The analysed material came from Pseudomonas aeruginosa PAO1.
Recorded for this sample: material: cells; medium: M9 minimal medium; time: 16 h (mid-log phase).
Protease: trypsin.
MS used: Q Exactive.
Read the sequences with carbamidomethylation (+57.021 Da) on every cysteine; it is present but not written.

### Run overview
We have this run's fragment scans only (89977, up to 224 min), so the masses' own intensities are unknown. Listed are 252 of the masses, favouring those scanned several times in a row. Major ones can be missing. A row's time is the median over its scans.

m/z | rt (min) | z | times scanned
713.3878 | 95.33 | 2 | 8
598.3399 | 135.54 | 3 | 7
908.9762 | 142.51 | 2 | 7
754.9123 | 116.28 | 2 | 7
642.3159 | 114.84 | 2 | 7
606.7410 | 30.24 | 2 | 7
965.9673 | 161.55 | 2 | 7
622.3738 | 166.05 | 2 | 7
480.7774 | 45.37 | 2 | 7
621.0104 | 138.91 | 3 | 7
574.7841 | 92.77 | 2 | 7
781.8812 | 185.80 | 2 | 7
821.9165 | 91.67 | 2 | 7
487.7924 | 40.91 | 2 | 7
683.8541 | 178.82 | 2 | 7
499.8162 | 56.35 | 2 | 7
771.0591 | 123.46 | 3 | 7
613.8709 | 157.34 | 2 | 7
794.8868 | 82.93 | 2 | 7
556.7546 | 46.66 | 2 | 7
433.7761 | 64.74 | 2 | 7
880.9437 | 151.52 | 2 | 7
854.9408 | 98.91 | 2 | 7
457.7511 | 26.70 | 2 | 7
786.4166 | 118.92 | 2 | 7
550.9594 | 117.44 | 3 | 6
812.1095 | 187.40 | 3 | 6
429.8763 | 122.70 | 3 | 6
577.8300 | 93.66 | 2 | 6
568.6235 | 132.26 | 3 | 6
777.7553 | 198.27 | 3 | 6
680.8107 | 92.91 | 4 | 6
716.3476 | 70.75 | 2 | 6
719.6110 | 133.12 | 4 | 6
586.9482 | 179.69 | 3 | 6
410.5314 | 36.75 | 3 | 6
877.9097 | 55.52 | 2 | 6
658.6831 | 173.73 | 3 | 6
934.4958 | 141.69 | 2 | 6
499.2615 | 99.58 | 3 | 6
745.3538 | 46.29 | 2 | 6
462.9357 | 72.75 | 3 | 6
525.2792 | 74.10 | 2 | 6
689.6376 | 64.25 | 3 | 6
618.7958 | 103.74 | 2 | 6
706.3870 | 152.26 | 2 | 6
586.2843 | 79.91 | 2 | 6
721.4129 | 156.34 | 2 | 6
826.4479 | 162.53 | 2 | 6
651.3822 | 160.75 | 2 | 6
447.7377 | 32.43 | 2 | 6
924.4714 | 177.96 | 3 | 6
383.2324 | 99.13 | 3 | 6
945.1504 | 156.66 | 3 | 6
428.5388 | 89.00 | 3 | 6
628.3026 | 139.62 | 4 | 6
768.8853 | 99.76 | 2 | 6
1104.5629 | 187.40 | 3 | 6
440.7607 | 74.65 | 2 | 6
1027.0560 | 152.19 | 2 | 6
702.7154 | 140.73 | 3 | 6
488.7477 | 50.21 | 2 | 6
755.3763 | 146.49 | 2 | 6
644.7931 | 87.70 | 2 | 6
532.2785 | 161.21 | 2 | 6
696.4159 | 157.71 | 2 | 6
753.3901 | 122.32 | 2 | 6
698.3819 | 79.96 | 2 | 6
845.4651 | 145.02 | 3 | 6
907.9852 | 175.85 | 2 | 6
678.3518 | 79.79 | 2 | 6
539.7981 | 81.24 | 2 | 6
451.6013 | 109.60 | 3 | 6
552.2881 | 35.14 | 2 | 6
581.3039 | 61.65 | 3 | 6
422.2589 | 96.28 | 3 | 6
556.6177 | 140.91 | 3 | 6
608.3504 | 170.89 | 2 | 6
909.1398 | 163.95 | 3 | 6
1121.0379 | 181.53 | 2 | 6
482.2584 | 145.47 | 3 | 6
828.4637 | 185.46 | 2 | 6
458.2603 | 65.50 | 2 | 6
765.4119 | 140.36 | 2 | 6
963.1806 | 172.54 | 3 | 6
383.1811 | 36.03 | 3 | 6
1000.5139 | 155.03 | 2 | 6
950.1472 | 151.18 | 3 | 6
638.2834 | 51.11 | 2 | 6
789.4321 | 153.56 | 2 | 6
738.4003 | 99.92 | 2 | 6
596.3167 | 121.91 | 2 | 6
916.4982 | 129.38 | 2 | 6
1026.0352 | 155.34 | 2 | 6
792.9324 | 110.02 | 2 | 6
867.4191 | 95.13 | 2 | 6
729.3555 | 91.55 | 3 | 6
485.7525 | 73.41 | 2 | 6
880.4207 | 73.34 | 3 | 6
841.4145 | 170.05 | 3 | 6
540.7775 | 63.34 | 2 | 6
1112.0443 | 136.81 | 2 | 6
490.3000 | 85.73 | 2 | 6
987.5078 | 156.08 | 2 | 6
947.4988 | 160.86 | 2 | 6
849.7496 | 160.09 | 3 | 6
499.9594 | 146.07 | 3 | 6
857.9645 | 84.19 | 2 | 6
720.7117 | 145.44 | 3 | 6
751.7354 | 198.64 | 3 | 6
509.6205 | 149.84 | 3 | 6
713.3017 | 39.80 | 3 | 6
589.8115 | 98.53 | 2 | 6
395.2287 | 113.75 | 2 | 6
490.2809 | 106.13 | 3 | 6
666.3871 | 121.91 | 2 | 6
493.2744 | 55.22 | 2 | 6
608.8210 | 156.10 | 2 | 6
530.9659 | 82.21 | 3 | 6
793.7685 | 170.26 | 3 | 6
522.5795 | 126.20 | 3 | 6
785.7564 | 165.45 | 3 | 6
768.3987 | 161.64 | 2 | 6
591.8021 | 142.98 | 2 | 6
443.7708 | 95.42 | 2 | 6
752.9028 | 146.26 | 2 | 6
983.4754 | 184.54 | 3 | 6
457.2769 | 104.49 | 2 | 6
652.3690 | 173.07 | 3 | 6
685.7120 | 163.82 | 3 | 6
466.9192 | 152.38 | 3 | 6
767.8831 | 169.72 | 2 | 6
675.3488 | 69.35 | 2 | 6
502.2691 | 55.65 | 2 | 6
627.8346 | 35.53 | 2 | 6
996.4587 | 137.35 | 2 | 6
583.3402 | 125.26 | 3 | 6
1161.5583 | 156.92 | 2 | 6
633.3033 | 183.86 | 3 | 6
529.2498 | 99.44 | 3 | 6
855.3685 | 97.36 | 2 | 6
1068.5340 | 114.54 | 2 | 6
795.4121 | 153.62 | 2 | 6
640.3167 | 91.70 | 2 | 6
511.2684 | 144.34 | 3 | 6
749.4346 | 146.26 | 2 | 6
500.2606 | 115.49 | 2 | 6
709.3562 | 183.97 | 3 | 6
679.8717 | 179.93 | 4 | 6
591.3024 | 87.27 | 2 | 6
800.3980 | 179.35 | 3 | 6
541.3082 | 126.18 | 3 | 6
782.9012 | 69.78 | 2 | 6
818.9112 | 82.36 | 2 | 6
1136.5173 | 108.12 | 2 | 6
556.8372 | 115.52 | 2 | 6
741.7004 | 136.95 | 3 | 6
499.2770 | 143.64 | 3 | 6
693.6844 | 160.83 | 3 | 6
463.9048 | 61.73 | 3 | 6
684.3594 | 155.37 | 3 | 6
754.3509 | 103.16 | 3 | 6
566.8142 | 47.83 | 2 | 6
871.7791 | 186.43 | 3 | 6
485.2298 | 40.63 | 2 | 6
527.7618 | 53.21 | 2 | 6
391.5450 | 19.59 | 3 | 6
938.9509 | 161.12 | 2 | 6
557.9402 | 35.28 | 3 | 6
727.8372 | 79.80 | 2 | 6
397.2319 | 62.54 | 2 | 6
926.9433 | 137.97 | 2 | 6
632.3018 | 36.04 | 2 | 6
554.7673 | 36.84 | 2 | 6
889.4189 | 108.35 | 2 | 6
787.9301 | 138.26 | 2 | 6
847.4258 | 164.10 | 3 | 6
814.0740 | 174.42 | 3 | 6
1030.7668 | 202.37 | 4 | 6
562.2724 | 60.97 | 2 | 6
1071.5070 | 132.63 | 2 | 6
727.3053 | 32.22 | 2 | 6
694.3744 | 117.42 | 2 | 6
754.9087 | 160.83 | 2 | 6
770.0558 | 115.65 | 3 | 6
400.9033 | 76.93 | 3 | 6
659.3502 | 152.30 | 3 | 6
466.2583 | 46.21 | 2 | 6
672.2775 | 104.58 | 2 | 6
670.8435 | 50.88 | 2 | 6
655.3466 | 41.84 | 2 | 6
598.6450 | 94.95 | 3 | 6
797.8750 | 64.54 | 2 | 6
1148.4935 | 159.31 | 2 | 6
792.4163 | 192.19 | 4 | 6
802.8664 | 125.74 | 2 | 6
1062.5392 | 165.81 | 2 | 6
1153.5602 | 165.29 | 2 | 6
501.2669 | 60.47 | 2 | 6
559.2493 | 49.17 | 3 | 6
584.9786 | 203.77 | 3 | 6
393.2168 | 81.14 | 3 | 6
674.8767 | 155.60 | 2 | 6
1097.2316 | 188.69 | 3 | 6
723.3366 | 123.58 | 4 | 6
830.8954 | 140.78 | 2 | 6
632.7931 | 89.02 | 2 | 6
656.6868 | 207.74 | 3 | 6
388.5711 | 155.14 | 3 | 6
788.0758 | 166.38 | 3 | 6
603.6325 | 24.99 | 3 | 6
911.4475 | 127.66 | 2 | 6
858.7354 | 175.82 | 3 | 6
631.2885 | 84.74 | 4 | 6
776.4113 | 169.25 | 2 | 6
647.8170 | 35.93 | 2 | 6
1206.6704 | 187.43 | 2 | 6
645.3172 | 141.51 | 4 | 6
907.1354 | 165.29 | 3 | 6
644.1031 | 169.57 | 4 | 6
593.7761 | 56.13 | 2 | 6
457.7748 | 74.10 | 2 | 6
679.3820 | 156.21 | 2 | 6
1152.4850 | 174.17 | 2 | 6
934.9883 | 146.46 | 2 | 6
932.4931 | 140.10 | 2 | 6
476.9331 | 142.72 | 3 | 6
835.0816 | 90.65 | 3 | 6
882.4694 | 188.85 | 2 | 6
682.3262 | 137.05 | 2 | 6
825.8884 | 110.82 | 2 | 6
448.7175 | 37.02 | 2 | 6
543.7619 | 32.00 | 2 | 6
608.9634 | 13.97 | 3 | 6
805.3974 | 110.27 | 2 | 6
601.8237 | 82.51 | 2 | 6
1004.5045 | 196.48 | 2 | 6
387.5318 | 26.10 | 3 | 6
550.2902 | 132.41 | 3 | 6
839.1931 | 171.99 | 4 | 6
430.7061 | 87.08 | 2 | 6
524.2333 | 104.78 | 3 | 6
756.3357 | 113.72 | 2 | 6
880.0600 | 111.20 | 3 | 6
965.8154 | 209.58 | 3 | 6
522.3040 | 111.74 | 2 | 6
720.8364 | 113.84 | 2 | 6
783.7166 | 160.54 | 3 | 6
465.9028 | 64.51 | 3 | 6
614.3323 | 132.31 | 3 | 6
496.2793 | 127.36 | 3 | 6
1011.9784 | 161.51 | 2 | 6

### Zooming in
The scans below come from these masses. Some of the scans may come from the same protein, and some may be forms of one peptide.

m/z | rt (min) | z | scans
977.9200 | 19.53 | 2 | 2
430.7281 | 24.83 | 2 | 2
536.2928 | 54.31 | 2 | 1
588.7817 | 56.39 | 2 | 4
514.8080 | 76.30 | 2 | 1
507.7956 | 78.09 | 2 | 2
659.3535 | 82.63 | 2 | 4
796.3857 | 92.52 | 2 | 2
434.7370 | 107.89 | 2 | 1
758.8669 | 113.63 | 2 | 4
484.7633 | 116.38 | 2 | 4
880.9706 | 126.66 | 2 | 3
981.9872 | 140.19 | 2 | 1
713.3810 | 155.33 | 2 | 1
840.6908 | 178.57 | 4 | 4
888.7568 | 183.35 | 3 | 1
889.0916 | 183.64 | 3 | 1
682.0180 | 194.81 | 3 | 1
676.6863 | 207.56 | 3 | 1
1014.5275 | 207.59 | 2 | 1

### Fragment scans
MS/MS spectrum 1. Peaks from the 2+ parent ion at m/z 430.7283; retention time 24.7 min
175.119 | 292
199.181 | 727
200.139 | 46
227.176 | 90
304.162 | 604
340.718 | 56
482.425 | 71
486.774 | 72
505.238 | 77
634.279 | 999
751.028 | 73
Peak assignments:
  175.12 y1
  199.18 a2
  227.18 b2
  304.16 y2
  634.28 y6
Top hit: LISGADER (probable)
Protein: Probable chemotaxis transducer (PA1608, Q9I3B3)

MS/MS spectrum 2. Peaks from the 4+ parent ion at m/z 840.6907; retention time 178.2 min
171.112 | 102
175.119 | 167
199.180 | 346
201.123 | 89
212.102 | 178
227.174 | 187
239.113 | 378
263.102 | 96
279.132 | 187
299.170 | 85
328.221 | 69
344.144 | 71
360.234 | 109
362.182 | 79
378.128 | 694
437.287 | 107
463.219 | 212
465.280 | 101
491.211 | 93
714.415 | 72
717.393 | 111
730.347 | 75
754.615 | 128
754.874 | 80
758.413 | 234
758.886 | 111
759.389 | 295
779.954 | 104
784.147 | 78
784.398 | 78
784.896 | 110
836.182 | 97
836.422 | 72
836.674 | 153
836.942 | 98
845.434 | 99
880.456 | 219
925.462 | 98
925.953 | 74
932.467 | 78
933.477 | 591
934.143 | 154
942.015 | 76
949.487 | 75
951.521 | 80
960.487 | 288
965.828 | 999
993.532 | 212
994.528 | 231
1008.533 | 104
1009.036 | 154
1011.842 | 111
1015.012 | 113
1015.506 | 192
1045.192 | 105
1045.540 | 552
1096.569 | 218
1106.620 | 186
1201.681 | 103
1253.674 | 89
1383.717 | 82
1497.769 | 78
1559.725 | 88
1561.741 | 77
Peak assignments: none made
Top hit: not identified

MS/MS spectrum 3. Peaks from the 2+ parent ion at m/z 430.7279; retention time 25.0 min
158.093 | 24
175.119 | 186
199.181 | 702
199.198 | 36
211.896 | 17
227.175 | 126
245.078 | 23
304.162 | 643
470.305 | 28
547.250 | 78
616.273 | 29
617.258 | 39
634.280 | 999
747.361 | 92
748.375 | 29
Same precursor as scan 1 and at about the same time. Recurring here: scan 1's b2, y1, y2 and y6.
Peak assignments:
  158.09 y1-17
  175.12 y1
  199.18 a2
  227.18 b2
  245.08 int. DE
  304.16 y2
  547.25 y5
  616.27 y6-18
  617.26 y6-17
  634.28 y6
  747.36 y7
Top hit: LISGADER (confident)
Protein: Probable chemotaxis transducer (PA1608, Q9I3B3)

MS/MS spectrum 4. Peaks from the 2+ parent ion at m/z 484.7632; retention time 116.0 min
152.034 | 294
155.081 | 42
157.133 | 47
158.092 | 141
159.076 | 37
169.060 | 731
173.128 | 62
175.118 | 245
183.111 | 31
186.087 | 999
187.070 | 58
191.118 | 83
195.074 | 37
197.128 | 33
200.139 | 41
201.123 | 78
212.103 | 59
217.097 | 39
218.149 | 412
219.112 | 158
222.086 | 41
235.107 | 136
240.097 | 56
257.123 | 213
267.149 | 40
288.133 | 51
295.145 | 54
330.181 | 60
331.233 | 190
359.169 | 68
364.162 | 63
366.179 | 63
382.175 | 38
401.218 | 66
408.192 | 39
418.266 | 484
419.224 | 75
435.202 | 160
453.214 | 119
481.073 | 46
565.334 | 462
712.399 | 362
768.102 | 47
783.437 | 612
Peak assignments:
  158.09 a2
  169.06 b2-17
  186.09 b2
  191.12 int. AF-28
  200.14 y2-18
  201.12 y2-17
  217.10 int. FS-18
  218.15 y2
  219.11 int. AF
  235.11 int. FS
  240.10 b3-17
  257.12 b3
  267.15 int. FF-28
  295.15 int. FF
  331.23 y3
  364.16 int. FFS-18
  366.18 int. AFF
  382.18 int. FFS
  418.27 y4
  453.21 int. AFFS
  565.33 y5
  712.40 y6
  783.44 y7
Top hit: GQAFFSLAK (confident)
Protein: Protein translocase subunit SecE (secE, Q9HWC3)

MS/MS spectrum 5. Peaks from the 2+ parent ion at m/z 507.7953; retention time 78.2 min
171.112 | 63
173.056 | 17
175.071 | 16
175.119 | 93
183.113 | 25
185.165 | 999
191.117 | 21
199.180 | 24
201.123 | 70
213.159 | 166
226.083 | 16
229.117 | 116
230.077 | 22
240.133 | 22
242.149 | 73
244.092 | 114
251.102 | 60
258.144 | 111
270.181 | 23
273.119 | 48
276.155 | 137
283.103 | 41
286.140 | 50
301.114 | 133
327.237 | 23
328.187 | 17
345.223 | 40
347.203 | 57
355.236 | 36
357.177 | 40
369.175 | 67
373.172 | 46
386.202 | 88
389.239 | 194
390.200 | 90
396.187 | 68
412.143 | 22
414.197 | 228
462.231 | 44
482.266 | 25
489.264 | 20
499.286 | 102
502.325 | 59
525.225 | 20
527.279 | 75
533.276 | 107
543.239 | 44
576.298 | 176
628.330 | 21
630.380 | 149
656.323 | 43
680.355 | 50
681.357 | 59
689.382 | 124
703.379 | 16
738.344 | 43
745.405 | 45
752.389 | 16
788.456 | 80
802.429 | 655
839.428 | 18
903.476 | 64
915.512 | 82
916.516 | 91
Peak assignments:
  171.11 int. IG
  173.06 int. GD
  185.17 a2
  213.16 b2
  230.08 int. GDG
  242.15 int. GAL
  244.09 int. DGA
  258.14 y2-18
  270.18 b3
  276.16 y2
  286.14 int. IGD
  301.11 int. GDGA
  355.24 int. GALI
  357.18 int. DGAL
  389.24 y3
  499.29 precursor-17(2+)
  502.33 y4
  630.38 y6
  745.41 y7
  802.43 y8
  915.51 y9
  916.52 y9 iso1
Top hit: VIGDGALIEK (confident)
Protein: Oxygen-dependent coproporphyrinogen-III oxidase (hemF, P43898)
Further peaks fit a co-eluting peptide: LDVISVNEK, 2+, precursor 508.78. Ions: b2 229.12, b3 328.19, y3 390.20, y4 489.26, y5 576.30, y6 689.38, y8 903.48

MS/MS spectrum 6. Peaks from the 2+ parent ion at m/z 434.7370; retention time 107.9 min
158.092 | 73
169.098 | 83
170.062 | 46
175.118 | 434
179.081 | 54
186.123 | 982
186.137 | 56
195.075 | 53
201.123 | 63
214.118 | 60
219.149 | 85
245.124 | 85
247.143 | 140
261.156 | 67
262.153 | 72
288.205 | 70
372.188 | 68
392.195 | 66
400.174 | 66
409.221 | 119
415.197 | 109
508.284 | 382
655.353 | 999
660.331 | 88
Peak assignments:
  158.09 y1-17
  175.12 y1
  186.12 a2
  214.12 b2
  219.15 int. VF-28
  245.12 y2-17
  247.14 int. VF
  262.15 y2
  392.20 y3-17
  409.22 y3
  508.28 y4
  655.35 y5
Top hit: NVFVFSR (confident)
Protein: Probable 2-hydroxyacid dehydrogenase (PA3896, Q9HXB7)

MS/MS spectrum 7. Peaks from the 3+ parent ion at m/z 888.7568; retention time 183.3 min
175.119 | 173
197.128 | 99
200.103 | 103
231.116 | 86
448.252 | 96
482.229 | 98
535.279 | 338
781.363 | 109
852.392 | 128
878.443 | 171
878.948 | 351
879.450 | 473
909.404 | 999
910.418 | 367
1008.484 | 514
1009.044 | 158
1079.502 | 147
Peak assignments:
  175.12 y1
  200.10 int. GAA
  448.25 y4
  482.23 b4-18
  535.28 y5
  781.36 y7
  852.39 y8
  909.40 y9
  1008.48 y10
  1079.50 y11
Top hit: EIEQMIANIQEGTGAAVGAMDSSSVR (probable)
Protein: Probable chemotaxis transducer (PA1608, Q9I3B3)

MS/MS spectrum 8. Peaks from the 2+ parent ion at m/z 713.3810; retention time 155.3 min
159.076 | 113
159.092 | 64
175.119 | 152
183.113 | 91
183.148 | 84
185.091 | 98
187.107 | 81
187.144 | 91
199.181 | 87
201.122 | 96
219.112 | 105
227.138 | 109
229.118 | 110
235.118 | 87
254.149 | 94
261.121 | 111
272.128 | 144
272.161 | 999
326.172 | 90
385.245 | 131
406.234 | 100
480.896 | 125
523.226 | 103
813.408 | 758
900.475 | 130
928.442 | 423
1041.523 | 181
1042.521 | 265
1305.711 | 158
Peak assignments:
  159.08 b2
  201.12 int. ID-28
  229.12 int. ID
  254.15 b3-18
  261.12 int. PY
  272.16 b3
  326.17 int. IDP
  385.25 b4
  406.23 y4
  813.41 y7
  928.44 y8
  1041.52 y9
Top hit: TGLLIDPYFSATK (confident)
Protein: Glycerol kinase 1 (glpK1, Q9HY41)

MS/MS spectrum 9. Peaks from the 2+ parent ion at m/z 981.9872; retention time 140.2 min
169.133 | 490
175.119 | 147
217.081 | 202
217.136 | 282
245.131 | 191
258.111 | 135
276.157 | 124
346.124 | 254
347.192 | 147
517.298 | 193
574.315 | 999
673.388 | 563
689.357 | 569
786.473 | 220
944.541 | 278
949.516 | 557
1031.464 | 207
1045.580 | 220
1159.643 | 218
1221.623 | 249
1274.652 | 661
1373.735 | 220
Peak assignments:
  217.08 int. SE
  217.14 a2
  245.13 b2
  276.16 y2
  346.12 int. SEE
  347.19 y3
  517.30 y5
  574.32 y6
  673.39 y7
  786.47 y8
  944.54 y10
  1045.58 y11
  1159.64 y12
  1274.65 y13
  1373.74 y14
Top hit: LMSEEVDNTSALVGGLAEK (confident)
Protein: Probable chemotaxis transducer (PA1608, Q9I3B3)

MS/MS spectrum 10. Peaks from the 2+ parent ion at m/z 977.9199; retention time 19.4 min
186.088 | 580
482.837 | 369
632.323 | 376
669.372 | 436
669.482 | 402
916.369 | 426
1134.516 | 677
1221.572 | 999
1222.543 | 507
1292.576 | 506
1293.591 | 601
Peak assignments:
  186.09 b2
  632.32 y6
  1134.52 y11
  1292.58 y13
Top hit: NASSTSDASSASEQSAQNGR (possible)
Protein: Probable chemotaxis transducer (PA1608, Q9I3B3), if the peptide is right

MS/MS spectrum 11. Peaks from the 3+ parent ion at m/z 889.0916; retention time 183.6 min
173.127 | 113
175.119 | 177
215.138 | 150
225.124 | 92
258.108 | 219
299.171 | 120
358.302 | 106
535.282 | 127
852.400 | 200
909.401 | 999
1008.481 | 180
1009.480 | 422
Peak assignments:
  175.12 y1
  215.14 a2
  225.12 b2-18
  258.11 int. EQ
  299.17 int. IAN
  535.28 y5
  852.40 y8
  909.40 y9
  1008.48 y10
  1009.48 y10 iso1
Top hit: EIEQMIANIQEGTGAAVGAMDSSSVR via the M+1 peak (possible)
Protein: Probable chemotaxis transducer (PA1608, Q9I3B3), if the peptide is right

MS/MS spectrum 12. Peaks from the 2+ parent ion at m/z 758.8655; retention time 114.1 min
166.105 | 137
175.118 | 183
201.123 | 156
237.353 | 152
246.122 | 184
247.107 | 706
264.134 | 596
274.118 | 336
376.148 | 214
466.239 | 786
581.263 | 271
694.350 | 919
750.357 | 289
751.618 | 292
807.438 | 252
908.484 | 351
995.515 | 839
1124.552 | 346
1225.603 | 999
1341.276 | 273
Peak assignments:
  175.12 y1
  264.13 a2
  274.12 b2-18
  376.15 b3-17
  466.24 y3
  581.26 y4
  694.35 y5
  750.36 precursor-17(2+)
  807.44 y6
  908.48 y7
  995.52 y8
  1124.55 y9
  1225.60 y10
Top hit: QYTESTLLDQYR (confident)
Protein: Probable chemotaxis transducer (PA1608, Q9I3B3)

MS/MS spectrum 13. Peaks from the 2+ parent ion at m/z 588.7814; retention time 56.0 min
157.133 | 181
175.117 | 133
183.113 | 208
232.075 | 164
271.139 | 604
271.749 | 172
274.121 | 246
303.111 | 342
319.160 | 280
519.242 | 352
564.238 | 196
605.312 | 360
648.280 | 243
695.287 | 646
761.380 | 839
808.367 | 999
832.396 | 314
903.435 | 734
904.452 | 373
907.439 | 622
Peak assignments:
  274.12 b2
  303.11 int. CAA
  319.16 y3
  519.24 y5
  648.28 y6
  832.40 y8
  903.44 y9
Top hit: ICAALEAEDGK (confident)
Protein: Oxygen-dependent coproporphyrinogen-III oxidase (hemF, P43898)
Further peaks fit a co-eluting peptide: AAQVLMACGEK, 2+, precursor 589.29. Ions: b3 271.14, y5 564.24, y7 808.37, y8 907.44

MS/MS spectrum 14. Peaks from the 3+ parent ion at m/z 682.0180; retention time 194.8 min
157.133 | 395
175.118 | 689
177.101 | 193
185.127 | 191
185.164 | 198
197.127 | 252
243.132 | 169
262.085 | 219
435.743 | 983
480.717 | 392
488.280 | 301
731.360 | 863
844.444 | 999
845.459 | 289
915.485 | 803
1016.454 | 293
Peak assignments:
  157.13 int. IA-28
  175.12 y1
  185.13 int. IA
  243.13 int. LE
  262.09 b2
  488.28 y4
  731.36 y6
  844.44 y7
  915.49 y8
Top hit: NM[Oxidation]LEIAEAAGLALNEIAER (probable)
Protein: Probable chemotaxis transducer (PA1608, Q9I3B3)

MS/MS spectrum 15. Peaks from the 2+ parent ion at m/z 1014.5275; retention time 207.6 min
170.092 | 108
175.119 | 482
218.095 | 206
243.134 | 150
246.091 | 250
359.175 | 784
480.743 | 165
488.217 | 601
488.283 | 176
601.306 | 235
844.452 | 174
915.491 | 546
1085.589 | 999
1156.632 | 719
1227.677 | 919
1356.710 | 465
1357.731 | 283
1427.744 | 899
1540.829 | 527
Relative to scan 14, the neutral mass is about 15.99 Da lighter. Recurring here: that scan's y1, y4, y7 and y8. Moved by the same mass: that scan's b2 to 246.09.
Peak assignments:
  175.12 y1
  218.10 a2
  243.13 int. LE
  246.09 b2
  359.18 b3
  488.22 b4
  488.28 y4
  601.31 b5
  844.45 y7
  915.49 y8
  1085.59 y10
  1156.63 y11
  1227.68 y12
  1356.71 y13
  1427.74 y14
  1540.83 y15
Top hit: NMLEIAEAAGLALNEIAER (confident)
Protein: Probable chemotaxis transducer (PA1608, Q9I3B3)

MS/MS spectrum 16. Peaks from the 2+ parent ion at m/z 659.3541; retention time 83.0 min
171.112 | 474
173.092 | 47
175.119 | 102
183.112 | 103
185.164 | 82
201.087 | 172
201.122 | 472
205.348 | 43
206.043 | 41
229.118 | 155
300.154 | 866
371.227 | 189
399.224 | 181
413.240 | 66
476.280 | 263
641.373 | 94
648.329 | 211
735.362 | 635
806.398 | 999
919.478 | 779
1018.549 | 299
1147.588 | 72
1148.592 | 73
Peak assignments:
  171.11 b2
  173.09 int. AE-28
  175.12 y1
  201.09 int. AE
  201.12 int. EV-28
  229.12 int. EV
  300.15 b3
  371.23 a4
  399.22 b4
  413.24 int. AEVI
  476.28 y4
  648.33 y6
  735.36 y7
  806.40 y8
  919.48 y9
  1018.55 y10
  1147.59 y11
  1148.59 y11 iso1
Top hit: VAEVIASGDLTSR (confident)
Protein: Probable chemotaxis transducer (PA1608, Q9I3B3)

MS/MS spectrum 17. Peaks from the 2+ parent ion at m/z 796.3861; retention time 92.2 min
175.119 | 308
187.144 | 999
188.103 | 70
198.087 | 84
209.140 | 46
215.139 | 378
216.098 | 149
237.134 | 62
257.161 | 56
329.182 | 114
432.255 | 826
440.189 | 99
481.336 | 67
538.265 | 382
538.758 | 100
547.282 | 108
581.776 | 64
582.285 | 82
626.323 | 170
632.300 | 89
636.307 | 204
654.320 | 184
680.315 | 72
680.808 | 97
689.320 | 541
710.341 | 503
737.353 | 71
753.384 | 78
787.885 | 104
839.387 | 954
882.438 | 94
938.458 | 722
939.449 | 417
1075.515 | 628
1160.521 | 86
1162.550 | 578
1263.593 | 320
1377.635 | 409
Peak assignments: none made
Top hit: not identified

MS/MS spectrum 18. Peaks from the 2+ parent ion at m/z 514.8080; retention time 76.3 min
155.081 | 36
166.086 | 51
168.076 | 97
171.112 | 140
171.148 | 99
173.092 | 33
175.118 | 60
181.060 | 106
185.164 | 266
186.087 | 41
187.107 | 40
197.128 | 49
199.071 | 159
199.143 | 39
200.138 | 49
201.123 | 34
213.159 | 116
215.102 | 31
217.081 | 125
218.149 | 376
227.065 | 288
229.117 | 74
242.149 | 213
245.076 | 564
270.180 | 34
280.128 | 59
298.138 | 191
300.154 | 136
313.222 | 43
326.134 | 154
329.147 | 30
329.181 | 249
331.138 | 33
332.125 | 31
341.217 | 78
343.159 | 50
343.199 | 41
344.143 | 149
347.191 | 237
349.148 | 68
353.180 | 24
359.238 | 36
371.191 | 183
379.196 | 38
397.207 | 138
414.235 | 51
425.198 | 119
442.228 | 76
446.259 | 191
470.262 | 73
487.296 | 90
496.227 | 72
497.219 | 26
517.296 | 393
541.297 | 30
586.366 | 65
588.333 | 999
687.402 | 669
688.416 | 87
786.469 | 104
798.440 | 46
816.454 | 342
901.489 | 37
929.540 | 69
Peak assignments:
  175.12 y1
  185.16 a2
  213.16 b2
  329.18 int. TVQ
  359.24 y3
  487.30 y4
  586.37 y5
  798.44 y7-18
  816.45 y7
  929.54 y8
Top hit: VLETVQAIR (confident)
Protein: Probable chemotaxis transducer (PA1608, Q9I3B3)
Further peaks fit a co-eluting peptide: EDVVAAVEAK, 2+, precursor 515.77. Ions: y2 218.15, b2 245.08, b3 344.14, y3 347.19, y4 446.26, y5 517.30, y6 588.33, y7 687.40, y8 786.47, y9 901.49

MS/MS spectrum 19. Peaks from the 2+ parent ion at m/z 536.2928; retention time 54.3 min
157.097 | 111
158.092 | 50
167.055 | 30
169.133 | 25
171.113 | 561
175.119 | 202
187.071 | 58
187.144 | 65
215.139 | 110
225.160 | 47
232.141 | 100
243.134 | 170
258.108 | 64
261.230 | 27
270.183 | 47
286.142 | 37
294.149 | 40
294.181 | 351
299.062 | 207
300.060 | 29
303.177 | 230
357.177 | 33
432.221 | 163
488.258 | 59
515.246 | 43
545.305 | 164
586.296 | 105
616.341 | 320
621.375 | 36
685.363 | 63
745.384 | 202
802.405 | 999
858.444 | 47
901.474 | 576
Peak assignments:
  157.10 int. GV
  158.09 y1-17
  171.11 b2
  175.12 y1
  258.11 int. EQ
  270.18 b3
  286.14 int. GVE
  357.18 int. VEQ
  545.31 y5
  802.41 y7
  901.47 y8
Top hit: LGVEQSPVSR (probable)
Protein: LysR family transcriptional regulator (GUL26_31665, A0A0V3ZQQ8)

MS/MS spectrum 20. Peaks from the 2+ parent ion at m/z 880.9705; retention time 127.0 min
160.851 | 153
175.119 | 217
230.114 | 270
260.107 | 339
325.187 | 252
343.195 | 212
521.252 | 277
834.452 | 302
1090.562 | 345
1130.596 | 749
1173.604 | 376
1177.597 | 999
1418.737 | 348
Peak assignments:
  175.12 y1
  230.11 b2
  260.11 int. QM
  325.19 b3-18
  343.20 b3
  521.25 y4
  834.45 y7
  1090.56 y9
  1177.60 y10
  1418.74 y12
Top hit: QTLLQSQQTLVQMSR (confident)
Protein: Probable chemotaxis transducer (PA1608, Q9I3B3)

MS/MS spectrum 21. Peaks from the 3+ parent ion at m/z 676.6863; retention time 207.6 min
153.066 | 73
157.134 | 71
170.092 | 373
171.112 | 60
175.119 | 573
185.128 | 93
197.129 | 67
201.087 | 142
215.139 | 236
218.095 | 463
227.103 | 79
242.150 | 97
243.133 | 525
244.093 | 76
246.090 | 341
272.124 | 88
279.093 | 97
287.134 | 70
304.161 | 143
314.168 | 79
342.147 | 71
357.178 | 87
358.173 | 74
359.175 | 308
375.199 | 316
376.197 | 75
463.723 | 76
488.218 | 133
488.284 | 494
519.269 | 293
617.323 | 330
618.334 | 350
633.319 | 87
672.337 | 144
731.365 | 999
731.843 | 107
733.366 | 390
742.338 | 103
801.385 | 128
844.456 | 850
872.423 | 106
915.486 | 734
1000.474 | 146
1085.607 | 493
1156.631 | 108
The same neutral mass as scan 15, at another charge and at about the same time. Shared peaks include scan 15's b3, b4, y1, y4, y7, y8, y10 and y11.
Peak assignments:
  157.13 int. IA-28
  171.11 int. GL
  175.12 y1
  185.13 int. IA
  201.09 int. AE
  215.14 int. LE-28
  218.10 a2
  242.15 int. AGL
  243.13 int. LE
  244.09 int. NE
  246.09 b2
  272.12 int. AEA
  287.13 y2-17
  304.16 y2
  314.17 int. EIA
  342.15 b3-17
  357.18 y6-18(2+)
  358.17 y3-17
  359.18 b3
  375.20 y3
  488.22 b4
  488.28 y4
  617.32 y5
  672.34 b6
  731.37 y6
  801.39 b7
  844.46 y7
  872.42 b8
  915.49 y8
  1000.47 b10
  1085.61 y10
  1156.63 y11
Top hit: NMLEIAEAAGLALNEIAER (confident)
Protein: Probable chemotaxis transducer (PA1608, Q9I3B3)

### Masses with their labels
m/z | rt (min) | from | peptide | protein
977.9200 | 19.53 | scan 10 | NASSTSDASSASEQSAQNGR (uncertain) | Probable chemotaxis transducer (Q9I3B3), if the peptide is right
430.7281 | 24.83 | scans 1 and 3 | LISGADER | Probable chemotaxis transducer (Q9I3B3)
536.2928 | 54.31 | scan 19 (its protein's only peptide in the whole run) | LGVEQSPVSR | LysR family transcriptional regulator (A0A0V3ZQQ8) (rests on one peptide)
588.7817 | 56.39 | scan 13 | ICAALEAEDGK | hemF
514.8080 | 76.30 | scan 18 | VLETVQAIR | Probable chemotaxis transducer (Q9I3B3)
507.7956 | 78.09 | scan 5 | VIGDGALIEK | hemF
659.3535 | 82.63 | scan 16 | VAEVIASGDLTSR | Probable chemotaxis transducer (Q9I3B3)
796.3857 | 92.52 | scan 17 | not assigned | -
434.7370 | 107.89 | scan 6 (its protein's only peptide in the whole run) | NVFVFSR | Probable 2-hydroxyacid dehydrogenase (Q9HXB7) (rests on one peptide)
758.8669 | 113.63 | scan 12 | QYTESTLLDQYR | Probable chemotaxis transducer (Q9I3B3)
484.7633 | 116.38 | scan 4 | GQAFFSLAK | secE
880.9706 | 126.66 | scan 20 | QTLLQSQQTLVQMSR | Probable chemotaxis transducer (Q9I3B3)
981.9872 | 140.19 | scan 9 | LMSEEVDNTSALVGGLAEK | Probable chemotaxis transducer (Q9I3B3)
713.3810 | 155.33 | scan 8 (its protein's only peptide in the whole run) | TGLLIDPYFSATK | glpK1 (rests on one peptide)
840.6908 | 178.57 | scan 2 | not assigned | -
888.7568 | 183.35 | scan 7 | EIEQMIANIQEGTGAAVGAMDSSSVR | Probable chemotaxis transducer (Q9I3B3)
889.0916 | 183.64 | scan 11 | EIEQMIANIQEGTGAAVGAMDSSSVR via the M+1 peak (uncertain) | Probable chemotaxis transducer (Q9I3B3), if the peptide is right
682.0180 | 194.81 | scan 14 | NM[Oxidation]LEIAEAAGLALNEIAER | Probable chemotaxis transducer (Q9I3B3)
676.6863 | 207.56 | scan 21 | NMLEIAEAAGLALNEIAER | Probable chemotaxis transducer (Q9I3B3)
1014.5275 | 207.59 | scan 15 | NMLEIAEAAGLALNEIAER | Probable chemotaxis transducer (Q9I3B3)

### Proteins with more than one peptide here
- Scans 1, 3, 7, 9, 12, 14, 15, 16, 18, 20 and 21: 8 peptides of Probable chemotaxis transducer (PA1608, Q9I3B3). These scans cover residues 105-112, 123-137, 146-157, 224-236, 340-367, 426-451 and 454-472 of its 541 residues. Scans 10 and 11 may belong here too.
- Scans 5 and 13: 2 peptides of Oxygen-dependent coproporphyrinogen-III oxidase (hemF, P43898). These scans cover residues 19-29 and 49-58 of its 305 residues.